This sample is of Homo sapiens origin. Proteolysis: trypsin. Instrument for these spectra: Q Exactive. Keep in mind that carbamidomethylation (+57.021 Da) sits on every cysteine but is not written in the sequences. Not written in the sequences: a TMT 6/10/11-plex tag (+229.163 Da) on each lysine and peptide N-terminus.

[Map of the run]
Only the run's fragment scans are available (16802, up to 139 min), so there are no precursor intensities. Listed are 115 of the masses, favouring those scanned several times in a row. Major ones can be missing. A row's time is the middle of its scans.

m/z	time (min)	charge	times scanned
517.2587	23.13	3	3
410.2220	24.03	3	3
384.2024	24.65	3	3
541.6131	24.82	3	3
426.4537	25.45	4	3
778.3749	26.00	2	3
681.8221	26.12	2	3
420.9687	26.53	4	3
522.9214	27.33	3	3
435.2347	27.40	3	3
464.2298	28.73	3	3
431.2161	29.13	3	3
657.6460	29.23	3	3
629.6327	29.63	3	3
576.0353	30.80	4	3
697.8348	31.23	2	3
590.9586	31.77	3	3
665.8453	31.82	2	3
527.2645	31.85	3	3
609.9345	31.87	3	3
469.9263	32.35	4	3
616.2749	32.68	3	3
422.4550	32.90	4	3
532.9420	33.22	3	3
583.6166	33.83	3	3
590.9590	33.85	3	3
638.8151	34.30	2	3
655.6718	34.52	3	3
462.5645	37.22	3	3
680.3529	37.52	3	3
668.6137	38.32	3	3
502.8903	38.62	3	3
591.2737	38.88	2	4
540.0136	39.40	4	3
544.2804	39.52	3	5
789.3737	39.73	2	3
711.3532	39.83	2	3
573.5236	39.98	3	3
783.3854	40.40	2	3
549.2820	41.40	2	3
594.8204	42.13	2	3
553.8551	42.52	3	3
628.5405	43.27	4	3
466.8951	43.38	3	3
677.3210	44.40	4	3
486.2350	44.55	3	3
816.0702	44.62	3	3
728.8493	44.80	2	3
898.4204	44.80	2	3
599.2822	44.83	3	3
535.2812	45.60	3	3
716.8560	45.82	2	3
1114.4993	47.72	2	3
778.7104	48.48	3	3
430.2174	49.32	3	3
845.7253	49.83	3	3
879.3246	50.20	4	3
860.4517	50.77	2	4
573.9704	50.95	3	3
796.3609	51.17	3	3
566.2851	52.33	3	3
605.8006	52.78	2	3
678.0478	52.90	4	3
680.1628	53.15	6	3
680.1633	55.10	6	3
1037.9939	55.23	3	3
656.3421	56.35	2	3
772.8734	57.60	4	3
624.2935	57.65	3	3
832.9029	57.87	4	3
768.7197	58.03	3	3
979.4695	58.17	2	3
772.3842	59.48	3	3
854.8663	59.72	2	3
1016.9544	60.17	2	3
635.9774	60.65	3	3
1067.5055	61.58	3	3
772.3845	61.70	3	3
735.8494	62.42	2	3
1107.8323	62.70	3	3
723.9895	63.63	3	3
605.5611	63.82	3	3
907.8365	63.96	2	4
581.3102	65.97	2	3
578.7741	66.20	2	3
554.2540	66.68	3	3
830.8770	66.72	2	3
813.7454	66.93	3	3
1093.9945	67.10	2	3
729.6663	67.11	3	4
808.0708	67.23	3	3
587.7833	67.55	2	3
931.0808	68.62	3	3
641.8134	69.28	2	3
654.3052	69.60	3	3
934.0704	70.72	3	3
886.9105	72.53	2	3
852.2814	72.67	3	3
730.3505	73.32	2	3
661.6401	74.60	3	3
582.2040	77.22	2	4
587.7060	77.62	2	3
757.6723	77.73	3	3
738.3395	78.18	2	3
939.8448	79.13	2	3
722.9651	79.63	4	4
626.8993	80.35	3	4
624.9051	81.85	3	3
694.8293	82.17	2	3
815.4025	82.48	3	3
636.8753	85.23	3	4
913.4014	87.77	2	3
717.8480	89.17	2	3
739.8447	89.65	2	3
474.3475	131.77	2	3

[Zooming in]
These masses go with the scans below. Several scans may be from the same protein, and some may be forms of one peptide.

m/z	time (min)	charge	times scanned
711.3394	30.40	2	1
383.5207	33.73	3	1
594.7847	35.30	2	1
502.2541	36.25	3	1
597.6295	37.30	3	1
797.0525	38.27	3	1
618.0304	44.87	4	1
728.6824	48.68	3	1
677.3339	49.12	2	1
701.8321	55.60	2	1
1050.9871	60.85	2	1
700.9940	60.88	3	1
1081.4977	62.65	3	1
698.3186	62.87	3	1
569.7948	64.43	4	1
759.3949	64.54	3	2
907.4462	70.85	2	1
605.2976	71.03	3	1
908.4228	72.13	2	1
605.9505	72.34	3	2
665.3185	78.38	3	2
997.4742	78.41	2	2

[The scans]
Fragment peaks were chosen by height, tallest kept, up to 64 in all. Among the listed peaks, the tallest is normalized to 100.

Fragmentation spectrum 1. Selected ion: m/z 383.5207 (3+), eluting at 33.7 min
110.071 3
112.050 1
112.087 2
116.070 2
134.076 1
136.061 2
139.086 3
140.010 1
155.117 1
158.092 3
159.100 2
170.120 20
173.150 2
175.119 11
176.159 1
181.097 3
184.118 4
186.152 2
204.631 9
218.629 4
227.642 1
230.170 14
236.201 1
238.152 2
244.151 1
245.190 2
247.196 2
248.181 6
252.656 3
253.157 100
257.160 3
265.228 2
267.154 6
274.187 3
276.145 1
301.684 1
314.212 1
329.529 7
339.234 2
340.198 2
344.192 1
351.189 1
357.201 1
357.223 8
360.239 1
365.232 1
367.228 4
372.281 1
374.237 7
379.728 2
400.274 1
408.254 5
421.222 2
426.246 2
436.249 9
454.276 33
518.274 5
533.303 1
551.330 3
Candidates:
#1 HS(ph)PPM(ox)VR (99%)
Source protein: Phosphoribosyl pyrophosphate synthase-associated protein 2 (PRPSAP2, O60256)
What each peak is: 175.12: y1, 274.19: y2, 421.22: y3, 518.27: y4, 367.23: b1, 184.12: b1^2+, 158.09: y1-NH3, 257.16: y2-NH3, 357.22: y3-CH4SO, 454.28: y4-CH4SO, 551.33: y5-CH4SO, 436.25: b2-H3PO4, 218.63: b2-H3PO4^2+, 533.30: b3-H3PO4, 267.15: b3-H3PO4^2+, 339.23: a1, 110.07: Imm-H, 112.09: Imm-R-NH3, 230.17: cleaved tag

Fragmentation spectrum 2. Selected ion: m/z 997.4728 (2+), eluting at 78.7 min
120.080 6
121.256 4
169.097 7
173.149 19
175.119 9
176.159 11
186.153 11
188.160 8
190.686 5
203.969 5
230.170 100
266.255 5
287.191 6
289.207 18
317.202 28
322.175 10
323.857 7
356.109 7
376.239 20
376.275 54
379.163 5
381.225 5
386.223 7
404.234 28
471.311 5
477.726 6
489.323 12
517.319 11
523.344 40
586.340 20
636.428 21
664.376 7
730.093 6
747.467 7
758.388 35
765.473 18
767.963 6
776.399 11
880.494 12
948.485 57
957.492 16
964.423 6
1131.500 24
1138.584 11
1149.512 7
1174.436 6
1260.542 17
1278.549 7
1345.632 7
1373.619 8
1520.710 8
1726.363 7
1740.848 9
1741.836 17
Candidates:
#1 SSLS(ph)GDEEDELFK (99%)
Source protein: FK506-binding protein 15 (FKBP15, Q5T1M5)
What each peak is: 376.28: y1, 523.34: y2, 636.43: y3, 765.47: y4, 880.49: y5, 1138.58: y7, 317.20: b1, 404.23: b2, 517.32: b3, 747.47: y4-H2O, 386.22: b2-H2O, 586.34: b4-H3PO4, 758.39: b6-H3PO4, 1131.50: b9-H3PO4, 1260.54: b10-H3PO4, 1373.62: b11-H3PO4, 289.21: a1, 376.24: a2, 489.32: a3, 948.49: precursor-H3PO4^2+, 120.08: Imm-F, 230.17: cleaved tag

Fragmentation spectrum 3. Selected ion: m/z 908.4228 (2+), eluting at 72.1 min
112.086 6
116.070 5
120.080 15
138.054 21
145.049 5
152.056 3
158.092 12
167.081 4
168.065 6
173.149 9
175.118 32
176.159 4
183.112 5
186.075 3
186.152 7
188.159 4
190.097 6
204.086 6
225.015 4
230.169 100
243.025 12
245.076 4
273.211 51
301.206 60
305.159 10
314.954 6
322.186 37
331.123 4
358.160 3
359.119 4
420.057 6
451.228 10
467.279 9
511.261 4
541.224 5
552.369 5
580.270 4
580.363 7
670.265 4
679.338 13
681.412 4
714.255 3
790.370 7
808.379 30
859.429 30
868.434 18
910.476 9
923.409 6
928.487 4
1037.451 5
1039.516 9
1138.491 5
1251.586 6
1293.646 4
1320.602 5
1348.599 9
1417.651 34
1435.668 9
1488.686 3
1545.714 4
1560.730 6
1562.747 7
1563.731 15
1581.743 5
Candidates:
#1 APS(ph)LTNDEVEEFR (99%)
Source protein: Probable ATP-dependent RNA helicase DDX10 (DDX10, Q13206)
What each peak is: 175.12: y1, 322.19: y2, 451.23: y3, 580.27: y4, 679.34: y5, 808.38: y6, 923.41: y7, 1037.45: y8, 1138.49: y9, 1251.59: y10, 301.21: b1, 158.09: y1-NH3, 305.16: y2-NH3, 790.37: y6-H2O, 1320.60: y11-H3PO4, 1417.65: y12-H3PO4, 467.28: b3-H3PO4, 580.36: b4-H3PO4, 681.41: b5-H3PO4, 910.48: b7-H3PO4, 1039.52: b8-H3PO4, 273.21: a1, 859.43: precursor-H3PO4^2+, 245.08: internal DE, 331.12: internal TND, 358.16: internal EVE, 359.12: internal NDE, 112.09: Imm-R-NH3, 120.08: Imm-F, 230.17: cleaved tag

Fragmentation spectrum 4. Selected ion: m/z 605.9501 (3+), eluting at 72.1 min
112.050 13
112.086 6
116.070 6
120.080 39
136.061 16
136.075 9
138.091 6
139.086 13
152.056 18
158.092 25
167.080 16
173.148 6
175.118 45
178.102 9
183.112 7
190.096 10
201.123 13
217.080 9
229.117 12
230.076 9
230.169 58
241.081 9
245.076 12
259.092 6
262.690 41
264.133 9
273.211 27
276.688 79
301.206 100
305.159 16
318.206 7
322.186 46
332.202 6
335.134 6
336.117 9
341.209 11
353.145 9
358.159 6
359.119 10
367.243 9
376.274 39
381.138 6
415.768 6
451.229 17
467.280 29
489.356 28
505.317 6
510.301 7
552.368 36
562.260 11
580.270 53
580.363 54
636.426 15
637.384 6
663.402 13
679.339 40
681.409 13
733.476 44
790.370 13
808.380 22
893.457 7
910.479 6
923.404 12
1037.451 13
Same neutral mass as scan 3, in a different charge state and at about the same time. Shared peaks include that scan's y1, y2, y3, y4, y5, y6, y7 and y8.
Candidates:
#1 APS(ph)LTNDEVEEFR (95%)
Source protein: Probable ATP-dependent RNA helicase DDX10 (DDX10, Q13206)
What each peak is: 175.12: y1, 322.19: y2, 451.23: y3, 580.27: y4, 679.34: y5, 808.38: y6, 923.40: y7, 1037.45: y8, 301.21: b1, 158.09: y1-NH3, 305.16: y2-NH3, 562.26: y4-H2O, 790.37: y6-H2O, 467.28: b3-H3PO4, 580.36: b4-H3PO4, 681.41: b5-H3PO4, 910.48: b7-H3PO4, 273.21: a1, 201.12: internal EV-CO, 217.08: internal DE-CO, 229.12: internal EV, 230.08: internal ND, 241.08: internal EE-H2O, 245.08: internal DE, 259.09: internal EE, 358.16: internal EVE, 359.12: internal NDE, 112.09: Imm-R-NH3, 120.08: Imm-F, 230.17: cleaved tag

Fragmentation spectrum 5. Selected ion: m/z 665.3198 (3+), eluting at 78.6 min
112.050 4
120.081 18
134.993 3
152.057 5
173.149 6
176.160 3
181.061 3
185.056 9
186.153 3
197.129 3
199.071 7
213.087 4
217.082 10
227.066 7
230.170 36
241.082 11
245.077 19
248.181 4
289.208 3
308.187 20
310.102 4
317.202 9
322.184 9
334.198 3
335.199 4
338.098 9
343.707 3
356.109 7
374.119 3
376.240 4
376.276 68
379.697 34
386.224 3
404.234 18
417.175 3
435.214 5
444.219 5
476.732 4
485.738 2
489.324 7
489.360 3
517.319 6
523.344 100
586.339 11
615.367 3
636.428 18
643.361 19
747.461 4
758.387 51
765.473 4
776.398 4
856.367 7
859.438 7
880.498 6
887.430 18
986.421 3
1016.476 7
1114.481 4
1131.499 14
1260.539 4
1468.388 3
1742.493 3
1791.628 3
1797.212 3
The same neutral mass as scan 2, at another charge and at about the same time. Recurring here: that scan's b1, b2, b3, y1, y2, y3, y4 and y5.
Candidates:
#1 SSLS(ph)GDEEDELFK (99%)
Source protein: FK506-binding protein 15 (FKBP15, Q5T1M5)
What each peak is: 376.28: y1, 523.34: y2, 636.43: y3, 765.47: y4, 880.50: y5, 317.20: b1, 404.23: b2, 517.32: b3, 856.37: b6, 747.46: y4-H2O, 386.22: b2-H2O, 586.34: b4-H3PO4, 643.36: b5-H3PO4, 758.39: b6-H3PO4, 887.43: b7-H3PO4, 1016.48: b8-H3PO4, 1131.50: b9-H3PO4, 1260.54: b10-H3PO4, 289.21: a1, 376.24: a2, 489.32: a3, 217.08: internal DE-CO, 227.07: internal DE-H2O, 245.08: internal DE, 356.11: internal DEE-H2O, 374.12: internal DEE, 120.08: Imm-F, 230.17: cleaved tag

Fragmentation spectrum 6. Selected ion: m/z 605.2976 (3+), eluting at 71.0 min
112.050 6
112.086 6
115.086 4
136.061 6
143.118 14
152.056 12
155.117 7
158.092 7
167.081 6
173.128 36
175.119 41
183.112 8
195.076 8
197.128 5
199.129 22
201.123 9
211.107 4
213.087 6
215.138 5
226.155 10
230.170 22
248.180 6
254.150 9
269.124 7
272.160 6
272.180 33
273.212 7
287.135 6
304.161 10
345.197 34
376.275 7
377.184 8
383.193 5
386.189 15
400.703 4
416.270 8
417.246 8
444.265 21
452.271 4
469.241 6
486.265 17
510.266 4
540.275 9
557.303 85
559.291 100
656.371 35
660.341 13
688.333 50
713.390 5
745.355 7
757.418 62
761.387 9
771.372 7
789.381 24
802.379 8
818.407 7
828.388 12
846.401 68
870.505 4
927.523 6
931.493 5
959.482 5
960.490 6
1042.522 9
Candidates:
#1 DVDETGITVAS(ph)LER (99%)
Source protein: Zinc finger CCCH domain-containing protein 15 (ZC3H15, Q8WU90)
What each peak is: 175.12: y1, 304.16: y2, 417.25: y3, 345.20: b1, 444.27: b2, 559.29: b3, 688.33: b4, 789.38: b5, 846.40: b6, 959.48: b7, 158.09: y1-NH3, 287.14: y2-NH3, 486.27: y4-H3PO4, 557.30: y5-H3PO4, 656.37: y6-H3PO4, 757.42: y7-H3PO4, 870.51: y8-H3PO4, 927.52: y9-H3PO4, 771.37: b5-H2O, 828.39: b6-H2O, 1042.52: b8-H2O, 416.27: a2, 660.34: a4, 761.39: a5, 818.41: a6, 931.49: a7, 173.13: internal TV-CO, 183.11: internal TV-H2O, 197.13: internal IT-H2O, 201.12: internal TV, 215.14: internal IT, 254.15: internal TGI-H2O, 272.16: internal TGI, 112.09: Imm-R-NH3, 230.17: cleaved tag

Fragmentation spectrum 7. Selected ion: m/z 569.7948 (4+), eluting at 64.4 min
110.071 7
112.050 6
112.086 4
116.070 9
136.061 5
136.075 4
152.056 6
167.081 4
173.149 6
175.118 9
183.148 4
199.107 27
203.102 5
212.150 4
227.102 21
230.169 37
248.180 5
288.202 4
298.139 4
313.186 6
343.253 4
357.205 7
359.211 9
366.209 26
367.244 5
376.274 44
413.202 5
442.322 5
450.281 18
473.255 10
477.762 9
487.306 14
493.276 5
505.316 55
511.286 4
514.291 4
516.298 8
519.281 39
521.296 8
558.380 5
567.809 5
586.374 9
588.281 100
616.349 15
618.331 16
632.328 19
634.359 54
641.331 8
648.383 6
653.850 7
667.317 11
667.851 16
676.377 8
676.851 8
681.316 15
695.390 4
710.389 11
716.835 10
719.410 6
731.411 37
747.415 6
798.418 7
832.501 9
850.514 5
Candidates:
#1 ENDPLRT(ph)PEALPEEK (99%)
Source protein: Zinc finger C3H1 domain-containing protein (ZFC3H1, O60293)
What each peak is: 376.27: y1, 505.32: y2, 634.36: y3, 731.41: y4, 366.21: y4^2+, 359.21: b1, 473.26: b2, 588.28: b3, 798.42: b5, 477.76: b6^2+, 681.32: b9^2+, 716.84: b10^2+, 487.31: y2-H2O, 616.35: y3-H2O, 357.21: y4-H2O^2+, 667.32: b4-H2O, 519.28: b7-H3PO4^2+, 567.81: b8-H3PO4^2+, 632.33: b9-H3PO4^2+, 667.85: b10-H3PO4^2+, 199.11: internal PE-CO, 227.10: internal PE, 298.14: internal PEA, 367.24: internal PLR, 112.09: Imm-R-NH3, 230.17: cleaved tag

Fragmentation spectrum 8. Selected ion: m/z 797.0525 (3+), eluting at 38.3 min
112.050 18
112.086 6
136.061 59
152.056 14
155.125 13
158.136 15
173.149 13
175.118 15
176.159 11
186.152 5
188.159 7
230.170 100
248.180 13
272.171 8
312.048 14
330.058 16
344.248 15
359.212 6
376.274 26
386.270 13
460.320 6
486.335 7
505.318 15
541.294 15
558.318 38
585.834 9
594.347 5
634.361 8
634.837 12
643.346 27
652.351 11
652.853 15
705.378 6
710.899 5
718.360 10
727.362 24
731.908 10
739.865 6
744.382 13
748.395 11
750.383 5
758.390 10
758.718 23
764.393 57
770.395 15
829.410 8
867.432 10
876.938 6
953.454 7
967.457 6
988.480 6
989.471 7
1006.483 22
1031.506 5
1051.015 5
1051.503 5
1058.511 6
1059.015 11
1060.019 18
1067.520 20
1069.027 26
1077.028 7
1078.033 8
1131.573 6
Candidates:
#1 RGDGEKS(ph)DEENEEK (99%)
Source protein: DNA-directed RNA polymerase III subunit RPC7 (POLR3G, O15318)
What each peak is: 376.27: y1, 505.32: y2, 634.36: y3, 748.40: y4, 1006.48: y6, 386.27: b1, 558.32: b3, 744.38: b5, 988.48: y6-H2O, 989.47: y6-NH3, 867.43: y11-H3PO4^2+, 953.45: y13-H3PO4^2+, 541.29: b3-NH3, 727.36: b5-NH3, 585.83: b7-H3PO4^2+, 643.35: b8-H3PO4^2+, 829.41: b11-H3PO4^2+, 764.39: precursor-H3PO4^3+, 112.09: Imm-R-NH3, 230.17: cleaved tag

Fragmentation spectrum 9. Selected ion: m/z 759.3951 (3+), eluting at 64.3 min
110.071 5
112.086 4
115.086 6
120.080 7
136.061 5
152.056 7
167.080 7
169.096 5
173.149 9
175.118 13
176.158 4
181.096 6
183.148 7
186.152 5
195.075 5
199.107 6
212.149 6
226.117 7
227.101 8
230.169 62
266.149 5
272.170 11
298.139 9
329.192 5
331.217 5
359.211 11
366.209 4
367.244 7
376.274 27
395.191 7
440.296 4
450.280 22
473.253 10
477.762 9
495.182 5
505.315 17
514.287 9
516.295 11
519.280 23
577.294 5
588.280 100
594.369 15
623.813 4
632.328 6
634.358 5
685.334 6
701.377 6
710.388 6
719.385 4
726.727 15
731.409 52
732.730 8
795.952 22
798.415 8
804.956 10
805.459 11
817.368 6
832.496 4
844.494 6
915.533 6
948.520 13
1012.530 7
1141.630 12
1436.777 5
The same neutral mass as scan 7, in a different charge state and at about the same time. Recurring here: that scan's b3, b5, b6^2+, y1, y2, y3, y4 and y4^2+.
Candidates:
#1 ENDPLRT(ph)PEALPEEK (90%)
Source protein: Zinc finger C3H1 domain-containing protein (ZFC3H1, O60293)
What each peak is: 376.27: y1, 505.32: y2, 634.36: y3, 731.41: y4, 366.21: y4^2+, 844.49: y5, 915.53: y6, 1141.63: y8, 359.21: b1, 473.25: b2, 588.28: b3, 685.33: b4, 798.42: b5, 477.76: b6^2+, 795.95: y12-H3PO4^2+, 519.28: b7-H3PO4^2+, 632.33: b9-H3PO4^2+, 331.22: a1, 726.73: precursor-H3PO4^3+, 199.11: internal PE-CO, 227.10: internal PE, 298.14: internal PEA, 367.24: internal PLR, 112.09: Imm-R-NH3, 230.17: cleaved tag

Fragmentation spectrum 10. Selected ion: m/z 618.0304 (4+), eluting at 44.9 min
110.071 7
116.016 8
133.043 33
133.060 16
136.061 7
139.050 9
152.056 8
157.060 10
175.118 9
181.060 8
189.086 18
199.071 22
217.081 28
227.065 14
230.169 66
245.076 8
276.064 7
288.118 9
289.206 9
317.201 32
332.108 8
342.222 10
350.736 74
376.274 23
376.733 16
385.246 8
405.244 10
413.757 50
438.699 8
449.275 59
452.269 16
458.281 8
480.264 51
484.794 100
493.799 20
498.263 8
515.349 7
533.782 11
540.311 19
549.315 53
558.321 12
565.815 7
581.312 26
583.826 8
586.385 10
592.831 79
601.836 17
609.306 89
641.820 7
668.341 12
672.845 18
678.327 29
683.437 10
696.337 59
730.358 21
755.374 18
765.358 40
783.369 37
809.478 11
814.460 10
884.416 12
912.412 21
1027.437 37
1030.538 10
Candidates:
#1 SYESSEDCSEAAGS(ph)PARK (99%)
Source protein: RNA demethylase ALKBH5 (ALKBH5, Q6P6C2)
What each peak is: 376.27: y1, 350.74: y4^2+, 498.26: y7^2+, 533.78: y8^2+, 641.82: y10^2+, 317.20: b1, 480.26: b2, 609.31: b3, 696.34: b4, 783.37: b5, 912.41: b6, 1027.44: b7, 515.35: y2-NH3, 586.39: y3-NH3, 683.44: y4-NH3, 342.22: y4-NH3^2+, 385.25: y5-H3PO4^2+, 413.76: y6-H3PO4^2+, 449.28: y7-H3PO4^2+, 484.79: y8-H3PO4^2+, 549.32: y9-H3PO4^2+, 592.83: y10-H3PO4^2+, 672.85: y11-H3PO4^2+, 730.36: y12-H3PO4^2+, 678.33: b4-H2O, 765.36: b5-H2O, 289.21: a1, 452.27: a2, 581.31: a3, 668.34: a4, 755.37: a5, 884.42: a6, 189.09: internal ES-CO, 199.07: internal ES-H2O, 217.08: internal ES, 227.07: internal ED-H2O, 245.08: internal ED, 276.06: internal DC, 288.12: internal SEA, 332.11: internal SED, 133.04: Imm-C(cam), 230.17: cleaved tag

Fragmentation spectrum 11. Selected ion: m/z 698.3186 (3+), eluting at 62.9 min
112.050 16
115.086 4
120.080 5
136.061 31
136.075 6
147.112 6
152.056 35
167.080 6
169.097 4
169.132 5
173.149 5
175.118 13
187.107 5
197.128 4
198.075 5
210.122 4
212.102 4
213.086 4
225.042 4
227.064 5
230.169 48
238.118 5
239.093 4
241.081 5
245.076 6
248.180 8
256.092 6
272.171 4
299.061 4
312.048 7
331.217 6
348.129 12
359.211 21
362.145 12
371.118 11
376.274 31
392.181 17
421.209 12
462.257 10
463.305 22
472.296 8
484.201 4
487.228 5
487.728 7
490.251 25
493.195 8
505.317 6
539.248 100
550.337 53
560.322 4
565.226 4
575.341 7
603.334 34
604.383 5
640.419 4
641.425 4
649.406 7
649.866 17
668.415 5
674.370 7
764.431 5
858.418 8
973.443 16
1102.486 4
Candidates:
#1 EMLAS(ph)DDEEDVSSK (99%)
Source protein: Nexilin (NEXN, Q0ZGT2)
What each peak is: 376.27: y1, 463.31: y2, 550.34: y3, 649.41: y4, 764.43: y5, 359.21: b1, 490.25: b2, 603.33: b3, 674.37: b4, 858.42: b6-H3PO4, 973.44: b7-H3PO4, 1102.49: b8-H3PO4, 331.22: a1, 462.26: a2, 575.34: a3, 230.17: cleaved tag

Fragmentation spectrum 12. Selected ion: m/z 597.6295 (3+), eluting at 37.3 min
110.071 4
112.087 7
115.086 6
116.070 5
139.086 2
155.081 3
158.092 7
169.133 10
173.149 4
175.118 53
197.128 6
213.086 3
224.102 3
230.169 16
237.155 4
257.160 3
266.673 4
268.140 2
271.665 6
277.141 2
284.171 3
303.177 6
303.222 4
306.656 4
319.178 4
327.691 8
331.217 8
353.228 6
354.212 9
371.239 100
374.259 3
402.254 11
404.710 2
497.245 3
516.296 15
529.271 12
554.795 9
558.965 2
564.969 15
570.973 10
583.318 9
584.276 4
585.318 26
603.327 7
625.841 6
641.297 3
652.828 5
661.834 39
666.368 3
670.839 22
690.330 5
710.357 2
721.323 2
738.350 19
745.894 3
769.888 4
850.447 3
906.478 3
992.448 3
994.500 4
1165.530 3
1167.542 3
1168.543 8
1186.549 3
Candidates:
#1 TANS(ph)PGSGARPDPVR (95%)
Source protein: Probable ATP-dependent RNA helicase DDX10 (DDX10, Q13206)
What each peak is: 175.12: y1, 371.24: y3, 583.32: y5, 554.80: y11^2+, 331.22: b1, 402.25: b2, 516.30: b3, 158.09: y1-NH3, 257.16: y2-NH3, 353.23: y3-H2O, 354.21: y3-NH3, 850.45: y8-NH3, 994.50: y10-NH3, 585.32: b4-H3PO4, 661.83: b12-H3PO4^2+, 710.36: b13-H3PO4^2+, 303.22: a1, 374.26: a2, 564.97: precursor-H3PO4^3+, 155.08: internal PG, 169.13: internal PV-CO, 197.13: internal PV, 213.09: internal PD, 112.09: Imm-R-NH3, 230.17: cleaved tag

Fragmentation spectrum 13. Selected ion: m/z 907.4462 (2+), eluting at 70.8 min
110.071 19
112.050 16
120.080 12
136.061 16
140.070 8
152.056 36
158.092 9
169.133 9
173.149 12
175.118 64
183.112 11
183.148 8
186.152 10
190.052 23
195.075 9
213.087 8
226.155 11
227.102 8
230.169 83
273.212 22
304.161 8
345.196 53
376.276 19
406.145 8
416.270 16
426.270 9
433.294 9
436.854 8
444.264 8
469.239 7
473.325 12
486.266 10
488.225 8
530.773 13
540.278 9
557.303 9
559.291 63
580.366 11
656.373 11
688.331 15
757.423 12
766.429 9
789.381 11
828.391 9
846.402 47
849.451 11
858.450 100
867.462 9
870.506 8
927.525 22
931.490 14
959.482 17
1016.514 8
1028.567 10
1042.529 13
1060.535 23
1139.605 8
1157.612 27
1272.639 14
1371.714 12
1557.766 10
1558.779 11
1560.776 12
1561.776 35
The same neutral mass as scan 6, in a different charge state and at about the same time. Recurring here: scan 6's b2, b3, b4, b5, b6, b7, y1 and y2.
Candidates:
#1 DVDETGITVAS(ph)LER (99%)
Source protein: Zinc finger CCCH domain-containing protein 15 (ZC3H15, Q8WU90)
What each peak is: 175.12: y1, 304.16: y2, 345.20: b1, 444.26: b2, 559.29: b3, 688.33: b4, 789.38: b5, 846.40: b6, 959.48: b7, 1060.54: b8, 158.09: y1-NH3, 486.27: y4-H3PO4, 557.30: y5-H3PO4, 656.37: y6-H3PO4, 757.42: y7-H3PO4, 870.51: y8-H3PO4, 927.53: y9-H3PO4, 1028.57: y10-H3PO4, 1157.61: y11-H3PO4, 1272.64: y12-H3PO4, 1371.71: y13-H3PO4, 828.39: b6-H2O, 1042.53: b8-H2O, 416.27: a2, 931.49: a7, 858.45: precursor-H3PO4^2+, 230.17: cleaved tag

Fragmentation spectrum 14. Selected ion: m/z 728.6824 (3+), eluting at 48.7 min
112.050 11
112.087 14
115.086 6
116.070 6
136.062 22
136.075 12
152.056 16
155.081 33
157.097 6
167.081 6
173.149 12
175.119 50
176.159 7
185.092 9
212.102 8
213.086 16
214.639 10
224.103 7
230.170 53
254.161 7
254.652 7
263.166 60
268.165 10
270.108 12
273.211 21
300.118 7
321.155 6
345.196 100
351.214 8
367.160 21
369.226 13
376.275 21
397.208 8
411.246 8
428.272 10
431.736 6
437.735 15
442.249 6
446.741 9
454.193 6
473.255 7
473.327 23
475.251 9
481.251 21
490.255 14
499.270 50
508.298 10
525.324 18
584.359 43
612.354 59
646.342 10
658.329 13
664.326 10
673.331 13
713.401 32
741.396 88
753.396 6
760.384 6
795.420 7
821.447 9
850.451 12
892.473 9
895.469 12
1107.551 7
Candidates:
#1 DPGLEPGPDSPGGSS(ph)PPRR (99%)
Source protein: Piezo-type mechanosensitive ion channel component 1 (PIEZO1, Q92508)
What each peak is: 175.12: y1, 428.27: y3, 214.64: y3^2+, 525.32: y4, 263.17: y4^2+, 345.20: b1, 442.25: b2, 499.27: b3, 612.35: b4, 741.40: b5, 895.47: b7, 1107.55: b9, 411.25: y3-NH3, 508.30: y4-NH3, 254.65: y4-NH3^2+, 795.42: y8-H3PO4, 892.47: y9-H3PO4, 446.74: y9-H3PO4^2+, 490.26: y10-H3PO4^2+, 673.33: y14-H3PO4^2+, 584.36: a4, 713.40: a5, 155.08: internal PG, 157.10: internal SP-CO, 167.08: internal SP-H2O, 185.09: internal SP, 212.10: internal PGG, 213.09: internal PD, 254.16: internal PR, 268.17: internal PGL, 270.11: internal GPD, 300.12: internal PDS, 351.21: internal PPR, 367.16: internal PGPD, 397.21: internal PGLE, 454.19: internal PGPDS, 112.09: Imm-R-NH3, 230.17: cleaved tag

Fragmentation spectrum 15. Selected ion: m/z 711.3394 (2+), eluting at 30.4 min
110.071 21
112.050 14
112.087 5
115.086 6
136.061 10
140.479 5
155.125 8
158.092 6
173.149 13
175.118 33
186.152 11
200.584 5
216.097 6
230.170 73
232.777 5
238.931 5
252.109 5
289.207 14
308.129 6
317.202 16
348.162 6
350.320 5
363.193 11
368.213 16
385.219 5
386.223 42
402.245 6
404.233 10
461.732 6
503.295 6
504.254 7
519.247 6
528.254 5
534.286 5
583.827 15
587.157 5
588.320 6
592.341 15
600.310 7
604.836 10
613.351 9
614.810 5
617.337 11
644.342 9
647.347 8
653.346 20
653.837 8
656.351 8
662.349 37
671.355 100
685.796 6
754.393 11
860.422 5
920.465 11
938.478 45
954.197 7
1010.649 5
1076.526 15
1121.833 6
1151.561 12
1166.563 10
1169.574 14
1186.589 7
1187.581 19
Candidates: not identified

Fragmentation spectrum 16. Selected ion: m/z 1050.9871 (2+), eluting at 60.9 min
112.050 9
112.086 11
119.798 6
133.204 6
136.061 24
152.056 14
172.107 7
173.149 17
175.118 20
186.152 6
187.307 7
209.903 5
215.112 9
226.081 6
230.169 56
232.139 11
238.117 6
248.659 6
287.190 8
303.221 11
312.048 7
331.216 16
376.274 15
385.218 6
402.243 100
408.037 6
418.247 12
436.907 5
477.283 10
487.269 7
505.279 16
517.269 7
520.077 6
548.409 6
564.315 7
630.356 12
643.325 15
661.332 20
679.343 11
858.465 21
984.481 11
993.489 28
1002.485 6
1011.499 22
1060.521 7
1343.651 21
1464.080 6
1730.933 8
Candidates:
#1 TSSSS(ph)PANSDVEIDGIGR (45%)
#2 TSSS(ph)SPANSDVEIDGIGR (35%)
#3 TSSSSPANS(ph)DVEIDGIGR (15%)
Too few site-determining ions to place the modification firmly.
Source protein: Zinc finger C3H1 domain-containing protein (ZFC3H1, O60293)
What each peak is, assuming the first: 175.12: y1, 232.14: y2, 402.24: y4, 517.27: y5, 630.36: y6, 858.47: y8, 1060.52: y10, 331.22: b1, 418.25: b2, 505.28: b3, 215.11: y2-NH3, 385.22: y4-NH3, 487.27: b3-H2O, 661.33: b5-H3PO4, 303.22: a1, 477.28: a3, 112.09: Imm-R-NH3, 230.17: cleaved tag

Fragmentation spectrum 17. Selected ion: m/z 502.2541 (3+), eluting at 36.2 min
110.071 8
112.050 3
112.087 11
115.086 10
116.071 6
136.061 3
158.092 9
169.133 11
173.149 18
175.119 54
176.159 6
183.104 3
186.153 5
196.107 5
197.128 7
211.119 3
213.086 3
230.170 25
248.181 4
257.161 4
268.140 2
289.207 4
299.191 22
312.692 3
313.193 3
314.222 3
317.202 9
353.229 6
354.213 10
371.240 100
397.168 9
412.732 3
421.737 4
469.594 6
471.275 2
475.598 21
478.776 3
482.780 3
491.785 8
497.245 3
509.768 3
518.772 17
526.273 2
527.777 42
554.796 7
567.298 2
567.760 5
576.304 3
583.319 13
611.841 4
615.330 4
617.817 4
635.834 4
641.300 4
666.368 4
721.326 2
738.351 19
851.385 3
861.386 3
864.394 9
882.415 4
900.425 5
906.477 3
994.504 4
Against scan 12, this peptide measures about 286.13 Da lighter. Recurring here: that scan's y1, y3, y5 and y11^2+.
Candidates:
#1 S(ph)PGSGARPDPVR (80%)
Source protein: Probable ATP-dependent RNA helicase DDX10 (DDX10, Q13206), if the peptide is right
What each peak is: 175.12: y1, 371.24: y3, 583.32: y5, 554.80: y11^2+, 397.17: b1, 567.76: b9^2+, 158.09: y1-NH3, 257.16: y2-NH3, 353.23: y3-H2O, 354.21: y3-NH3, 994.50: y10-NH3, 412.73: b7-H3PO4^2+, 518.77: b9-H3PO4^2+, 567.30: b10-H3PO4^2+, 469.59: precursor-H3PO4^3+, 169.13: internal PV-CO, 197.13: internal PV, 213.09: internal PD, 526.27: internal PGSGAR, 112.09: Imm-R-NH3, 230.17: cleaved tag

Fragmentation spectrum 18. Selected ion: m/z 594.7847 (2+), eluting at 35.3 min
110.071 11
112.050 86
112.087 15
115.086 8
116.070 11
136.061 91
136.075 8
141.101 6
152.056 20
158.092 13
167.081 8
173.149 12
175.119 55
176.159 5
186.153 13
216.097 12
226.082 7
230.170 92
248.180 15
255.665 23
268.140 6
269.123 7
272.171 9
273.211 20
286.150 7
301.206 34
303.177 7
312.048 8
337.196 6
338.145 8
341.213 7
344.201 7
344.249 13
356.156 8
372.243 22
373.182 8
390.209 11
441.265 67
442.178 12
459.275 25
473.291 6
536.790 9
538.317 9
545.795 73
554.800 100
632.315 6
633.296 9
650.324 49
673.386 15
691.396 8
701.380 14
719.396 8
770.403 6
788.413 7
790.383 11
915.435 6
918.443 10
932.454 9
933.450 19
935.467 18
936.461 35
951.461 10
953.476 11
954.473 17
Candidates:
#1 AAS(ph)PYSQR (99%)
Source protein: Plakophilin-4 (PKP4, Q99569)
What each peak is: 175.12: y1, 303.18: y2, 390.21: y3, 650.32: y5, 301.21: b1, 372.24: b2, 158.09: y1-NH3, 286.15: y2-NH3, 373.18: y3-NH3, 632.32: y5-H2O, 633.30: y5-NH3, 790.38: y7-H3PO4, 441.27: b3-H3PO4, 538.32: b4-H3PO4, 701.38: b5-H3PO4, 788.41: b6-H3PO4, 273.21: a1, 344.25: a2, 545.80: precursor-H3PO4^2+, 112.09: Imm-R-NH3, 136.08: Imm-Y, 230.17: cleaved tag

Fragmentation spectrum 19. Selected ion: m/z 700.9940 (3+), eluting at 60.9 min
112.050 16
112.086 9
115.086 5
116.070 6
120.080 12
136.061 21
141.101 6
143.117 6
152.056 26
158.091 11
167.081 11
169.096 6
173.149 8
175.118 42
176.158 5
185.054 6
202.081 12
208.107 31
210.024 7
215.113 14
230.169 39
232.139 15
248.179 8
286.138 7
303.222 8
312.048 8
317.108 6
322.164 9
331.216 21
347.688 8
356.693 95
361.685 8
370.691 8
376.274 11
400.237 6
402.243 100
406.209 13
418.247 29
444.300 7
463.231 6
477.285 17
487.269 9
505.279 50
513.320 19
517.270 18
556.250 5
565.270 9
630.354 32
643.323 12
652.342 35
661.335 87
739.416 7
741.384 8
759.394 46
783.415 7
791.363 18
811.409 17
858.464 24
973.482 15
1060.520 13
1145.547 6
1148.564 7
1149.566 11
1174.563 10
Candidates:
#1 TSSSS(ph)PANSDVEIDGIGR (65%)
#2 TSSS(ph)SPANSDVEIDGIGR (30%)
Too few site-determining ions to place the modification firmly.
Source protein: Zinc finger C3H1 domain-containing protein (ZFC3H1, O60293)
What each peak is, assuming the first: 175.12: y1, 232.14: y2, 402.24: y4, 517.27: y5, 630.35: y6, 759.39: y7, 858.46: y8, 973.48: y9, 1060.52: y10, 1174.56: y11, 331.22: b1, 418.25: b2, 505.28: b3, 158.09: y1-NH3, 215.11: y2-NH3, 741.38: y7-H2O, 400.24: b2-H2O, 487.27: b3-H2O, 661.34: b5-H3PO4, 303.22: a1, 477.29: a3, 141.10: internal PA-CO, 169.10: internal PA, 202.08: internal NS, 286.14: internal IDG, 317.11: internal NSD, 112.09: Imm-R-NH3, 230.17: cleaved tag

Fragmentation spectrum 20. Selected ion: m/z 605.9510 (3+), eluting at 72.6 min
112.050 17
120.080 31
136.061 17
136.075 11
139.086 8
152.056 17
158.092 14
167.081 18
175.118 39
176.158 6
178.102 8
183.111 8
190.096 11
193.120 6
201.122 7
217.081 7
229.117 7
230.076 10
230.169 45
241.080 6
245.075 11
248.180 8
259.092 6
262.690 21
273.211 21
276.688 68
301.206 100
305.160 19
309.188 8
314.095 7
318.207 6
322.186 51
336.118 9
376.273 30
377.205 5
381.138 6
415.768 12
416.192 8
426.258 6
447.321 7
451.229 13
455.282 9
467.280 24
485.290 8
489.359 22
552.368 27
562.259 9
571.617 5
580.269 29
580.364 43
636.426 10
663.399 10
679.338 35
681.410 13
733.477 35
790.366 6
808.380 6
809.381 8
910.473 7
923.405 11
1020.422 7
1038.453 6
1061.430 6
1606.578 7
Same neutral mass as scan 3, in a different charge state and at about the same time. Shared peaks include that scan's b1, y1, y2, y3, y4, y5, y6 and y7.
Candidates:
#1 APS(ph)LTNDEVEEFR (55%)
#2 APSLT(ph)NDEVEEFR (40%)
Too few site-determining ions to place the modification firmly.
Source protein: Probable ATP-dependent RNA helicase DDX10 (DDX10, Q13206)
What each peak is, assuming the first: 175.12: y1, 322.19: y2, 451.23: y3, 580.27: y4, 679.34: y5, 808.38: y6, 923.41: y7, 301.21: b1, 158.09: y1-NH3, 305.16: y2-NH3, 562.26: y4-H2O, 790.37: y6-H2O, 1020.42: y8-NH3, 467.28: b3-H3PO4, 580.36: b4-H3PO4, 681.41: b5-H3PO4, 910.47: b7-H3PO4, 273.21: a1, 201.12: internal EV-CO, 217.08: internal DE-CO, 229.12: internal EV, 230.08: internal ND, 241.08: internal EE-H2O, 245.08: internal DE, 259.09: internal EE, 120.08: Imm-F, 230.17: cleaved tag

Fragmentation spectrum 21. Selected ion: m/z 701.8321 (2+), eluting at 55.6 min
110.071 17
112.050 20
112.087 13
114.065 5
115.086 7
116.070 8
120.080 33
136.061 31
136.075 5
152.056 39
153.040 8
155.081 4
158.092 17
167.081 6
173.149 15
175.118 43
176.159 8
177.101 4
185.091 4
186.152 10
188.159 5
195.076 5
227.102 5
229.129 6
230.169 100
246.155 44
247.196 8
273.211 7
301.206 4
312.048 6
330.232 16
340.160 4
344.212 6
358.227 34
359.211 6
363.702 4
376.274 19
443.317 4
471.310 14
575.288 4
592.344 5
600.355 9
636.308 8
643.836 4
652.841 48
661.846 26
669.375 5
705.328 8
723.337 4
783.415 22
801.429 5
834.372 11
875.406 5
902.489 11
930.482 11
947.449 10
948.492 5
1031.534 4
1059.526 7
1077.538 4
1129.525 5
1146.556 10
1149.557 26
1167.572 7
Candidates:
#1 QLES(ph)GGFEAR (99%)
Source protein: Exocyst complex component 8 (EXOC8, Q8IYI6)
What each peak is: 175.12: y1, 246.16: y2, 636.31: y6, 358.23: b1, 471.31: b2, 600.36: b3, 158.09: y1-NH3, 229.13: y2-NH3, 705.33: y7-H3PO4, 834.37: y8-H3PO4, 947.45: y9-H3PO4, 669.38: b4-H3PO4, 783.42: b6-H3PO4, 930.48: b7-H3PO4, 1059.53: b8-H3PO4, 330.23: a1, 443.32: a2, 652.84: precursor-H3PO4^2+, 112.09: Imm-R-NH3, 120.08: Imm-F, 230.17: cleaved tag

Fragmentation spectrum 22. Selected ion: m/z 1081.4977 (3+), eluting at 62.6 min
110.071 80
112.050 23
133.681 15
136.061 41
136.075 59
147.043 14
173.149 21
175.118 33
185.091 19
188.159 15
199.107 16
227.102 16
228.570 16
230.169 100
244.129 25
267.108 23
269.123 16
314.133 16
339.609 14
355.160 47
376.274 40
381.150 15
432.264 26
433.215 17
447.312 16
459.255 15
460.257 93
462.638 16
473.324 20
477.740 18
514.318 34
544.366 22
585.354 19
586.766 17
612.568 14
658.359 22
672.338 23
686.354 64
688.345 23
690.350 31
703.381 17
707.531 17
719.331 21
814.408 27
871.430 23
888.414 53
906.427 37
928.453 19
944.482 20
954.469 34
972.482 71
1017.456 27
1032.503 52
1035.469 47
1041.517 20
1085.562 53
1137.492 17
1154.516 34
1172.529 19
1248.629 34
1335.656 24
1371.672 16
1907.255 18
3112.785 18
Candidates:
#1 TEPEQGTLYSPEQTS(ph)LHESEGSLGNSR (60%)
#2 TEPEQGTLYSPEQT(ph)SLHESEGSLGNSR (35%)
Too few site-determining ions to place the modification firmly.
Source protein: Plakophilin-4 (PKP4, Q99569)
What each peak is, assuming the first: 175.12: y1, 433.22: y4, 690.35: y7, 906.43: y9, 1035.47: y10, 1172.53: y11, 586.77: y11^2+, 460.26: b2, 686.35: b4, 814.41: b5, 871.43: b6, 972.48: b7, 1085.56: b8, 1248.63: b9, 1335.66: b10, 672.34: y7-H2O, 888.41: y9-H2O, 1017.46: y10-H2O, 1154.52: y11-H2O, 954.47: b7-H2O, 432.26: a2, 658.36: a4, 944.48: a7, 185.09: internal SP, 199.11: internal EP-CO, 227.10: internal EP, 267.11: internal HE, 314.13: internal SPE, 355.16: internal PEQ, 110.07: Imm-H, 136.08: Imm-Y, 230.17: cleaved tag

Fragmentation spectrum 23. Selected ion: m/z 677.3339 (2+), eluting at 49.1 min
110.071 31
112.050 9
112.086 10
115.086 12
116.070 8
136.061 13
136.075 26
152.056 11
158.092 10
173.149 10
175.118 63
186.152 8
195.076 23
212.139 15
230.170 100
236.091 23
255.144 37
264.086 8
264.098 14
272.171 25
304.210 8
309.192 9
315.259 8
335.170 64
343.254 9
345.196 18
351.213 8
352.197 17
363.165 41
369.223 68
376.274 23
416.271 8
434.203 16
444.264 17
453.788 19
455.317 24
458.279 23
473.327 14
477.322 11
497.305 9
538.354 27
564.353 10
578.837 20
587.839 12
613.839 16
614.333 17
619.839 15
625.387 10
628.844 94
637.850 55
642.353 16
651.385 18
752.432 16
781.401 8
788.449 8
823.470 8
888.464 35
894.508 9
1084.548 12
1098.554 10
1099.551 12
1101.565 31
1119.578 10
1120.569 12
Candidates:
#1 LDSS(ph)PVSSPR (75%)
#2 LDS(ph)SPVSSPR (25%)
Too few site-determining ions to place the modification firmly.
Source protein: Zinc finger C3H1 domain-containing protein (ZFC3H1, O60293)
What each peak is, assuming the first: 175.12: y1, 272.17: y2, 642.35: y6, 343.25: b1, 458.28: b2, 158.09: y1-NH3, 255.14: y2-NH3, 614.33: b4-H3PO4, 315.26: a1, 112.09: Imm-R-NH3, 230.17: cleaved tag

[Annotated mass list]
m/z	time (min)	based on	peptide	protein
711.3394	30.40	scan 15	no label	-
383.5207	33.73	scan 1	HS(ph)PPM(ox)VR	PRPSAP2
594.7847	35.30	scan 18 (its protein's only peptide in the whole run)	AAS(ph)PYSQR	PKP4 (rests on one peptide)
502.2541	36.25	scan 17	S(ph)PGSGARPDPVR (uncertain)	DDX10, if the peptide is right
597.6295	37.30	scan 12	TANS(ph)PGSGARPDPVR	DDX10
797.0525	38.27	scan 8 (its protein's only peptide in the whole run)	RGDGEKS(ph)DEENEEK	POLR3G (rests on one peptide)
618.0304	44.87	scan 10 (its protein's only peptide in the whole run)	SYESSEDCSEAAGS(ph)PARK	ALKBH5 (rests on one peptide)
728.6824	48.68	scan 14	DPGLEPGPDSPGGSS(ph)PPRR	PIEZO1
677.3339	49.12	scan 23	LDSS(ph)PVSSPR (site uncertain)	ZFC3H1
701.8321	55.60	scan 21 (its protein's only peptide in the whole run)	QLES(ph)GGFEAR	EXOC8 (rests on one peptide)
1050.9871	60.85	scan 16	TSSSS(ph)PANSDVEIDGIGR (site uncertain)	ZFC3H1
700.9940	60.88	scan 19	TSSSS(ph)PANSDVEIDGIGR (site uncertain)	ZFC3H1
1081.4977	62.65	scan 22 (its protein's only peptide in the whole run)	TEPEQGTLYSPEQTS(ph)LHESEGSLGNSR (site uncertain)	PKP4 (rests on one peptide)
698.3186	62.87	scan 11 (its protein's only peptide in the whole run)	EMLAS(ph)DDEEDVSSK	NEXN (rests on one peptide)
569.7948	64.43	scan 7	ENDPLRT(ph)PEALPEEK	ZFC3H1
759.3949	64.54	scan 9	ENDPLRT(ph)PEALPEEK	ZFC3H1
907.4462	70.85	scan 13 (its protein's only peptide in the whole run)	DVDETGITVAS(ph)LER	ZC3H15 (rests on one peptide)
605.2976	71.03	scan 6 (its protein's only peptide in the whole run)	DVDETGITVAS(ph)LER	ZC3H15 (rests on one peptide)
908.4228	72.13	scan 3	APS(ph)LTNDEVEEFR	DDX10
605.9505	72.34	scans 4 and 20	APS(ph)LTNDEVEEFR	DDX10
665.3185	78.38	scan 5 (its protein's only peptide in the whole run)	SSLS(ph)GDEEDELFK	FKBP15 (rests on one peptide)
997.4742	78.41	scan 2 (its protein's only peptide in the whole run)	SSLS(ph)GDEEDELFK	FKBP15 (rests on one peptide)

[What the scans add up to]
- Scans 3, 4, 12 and 20: 2 peptides of Probable ATP-dependent RNA helicase DDX10 (DDX10, Q13206). These scans cover residues 4-18 and 537-549 of its 875 residues. Scan 17 may belong here too.
- Scans 7, 9, 16, 19 and 23: 3 peptides of Zinc finger C3H1 domain-containing protein (ZFC3H1, O60293). These scans cover residues 760-774, 801-818 and 946-955 of its 1989 residues.
- Scans 18 and 22: 2 peptides of Plakophilin-4 (PKP4, Q99569). These scans cover residues 118-144 and 271-278 of its 1192 residues.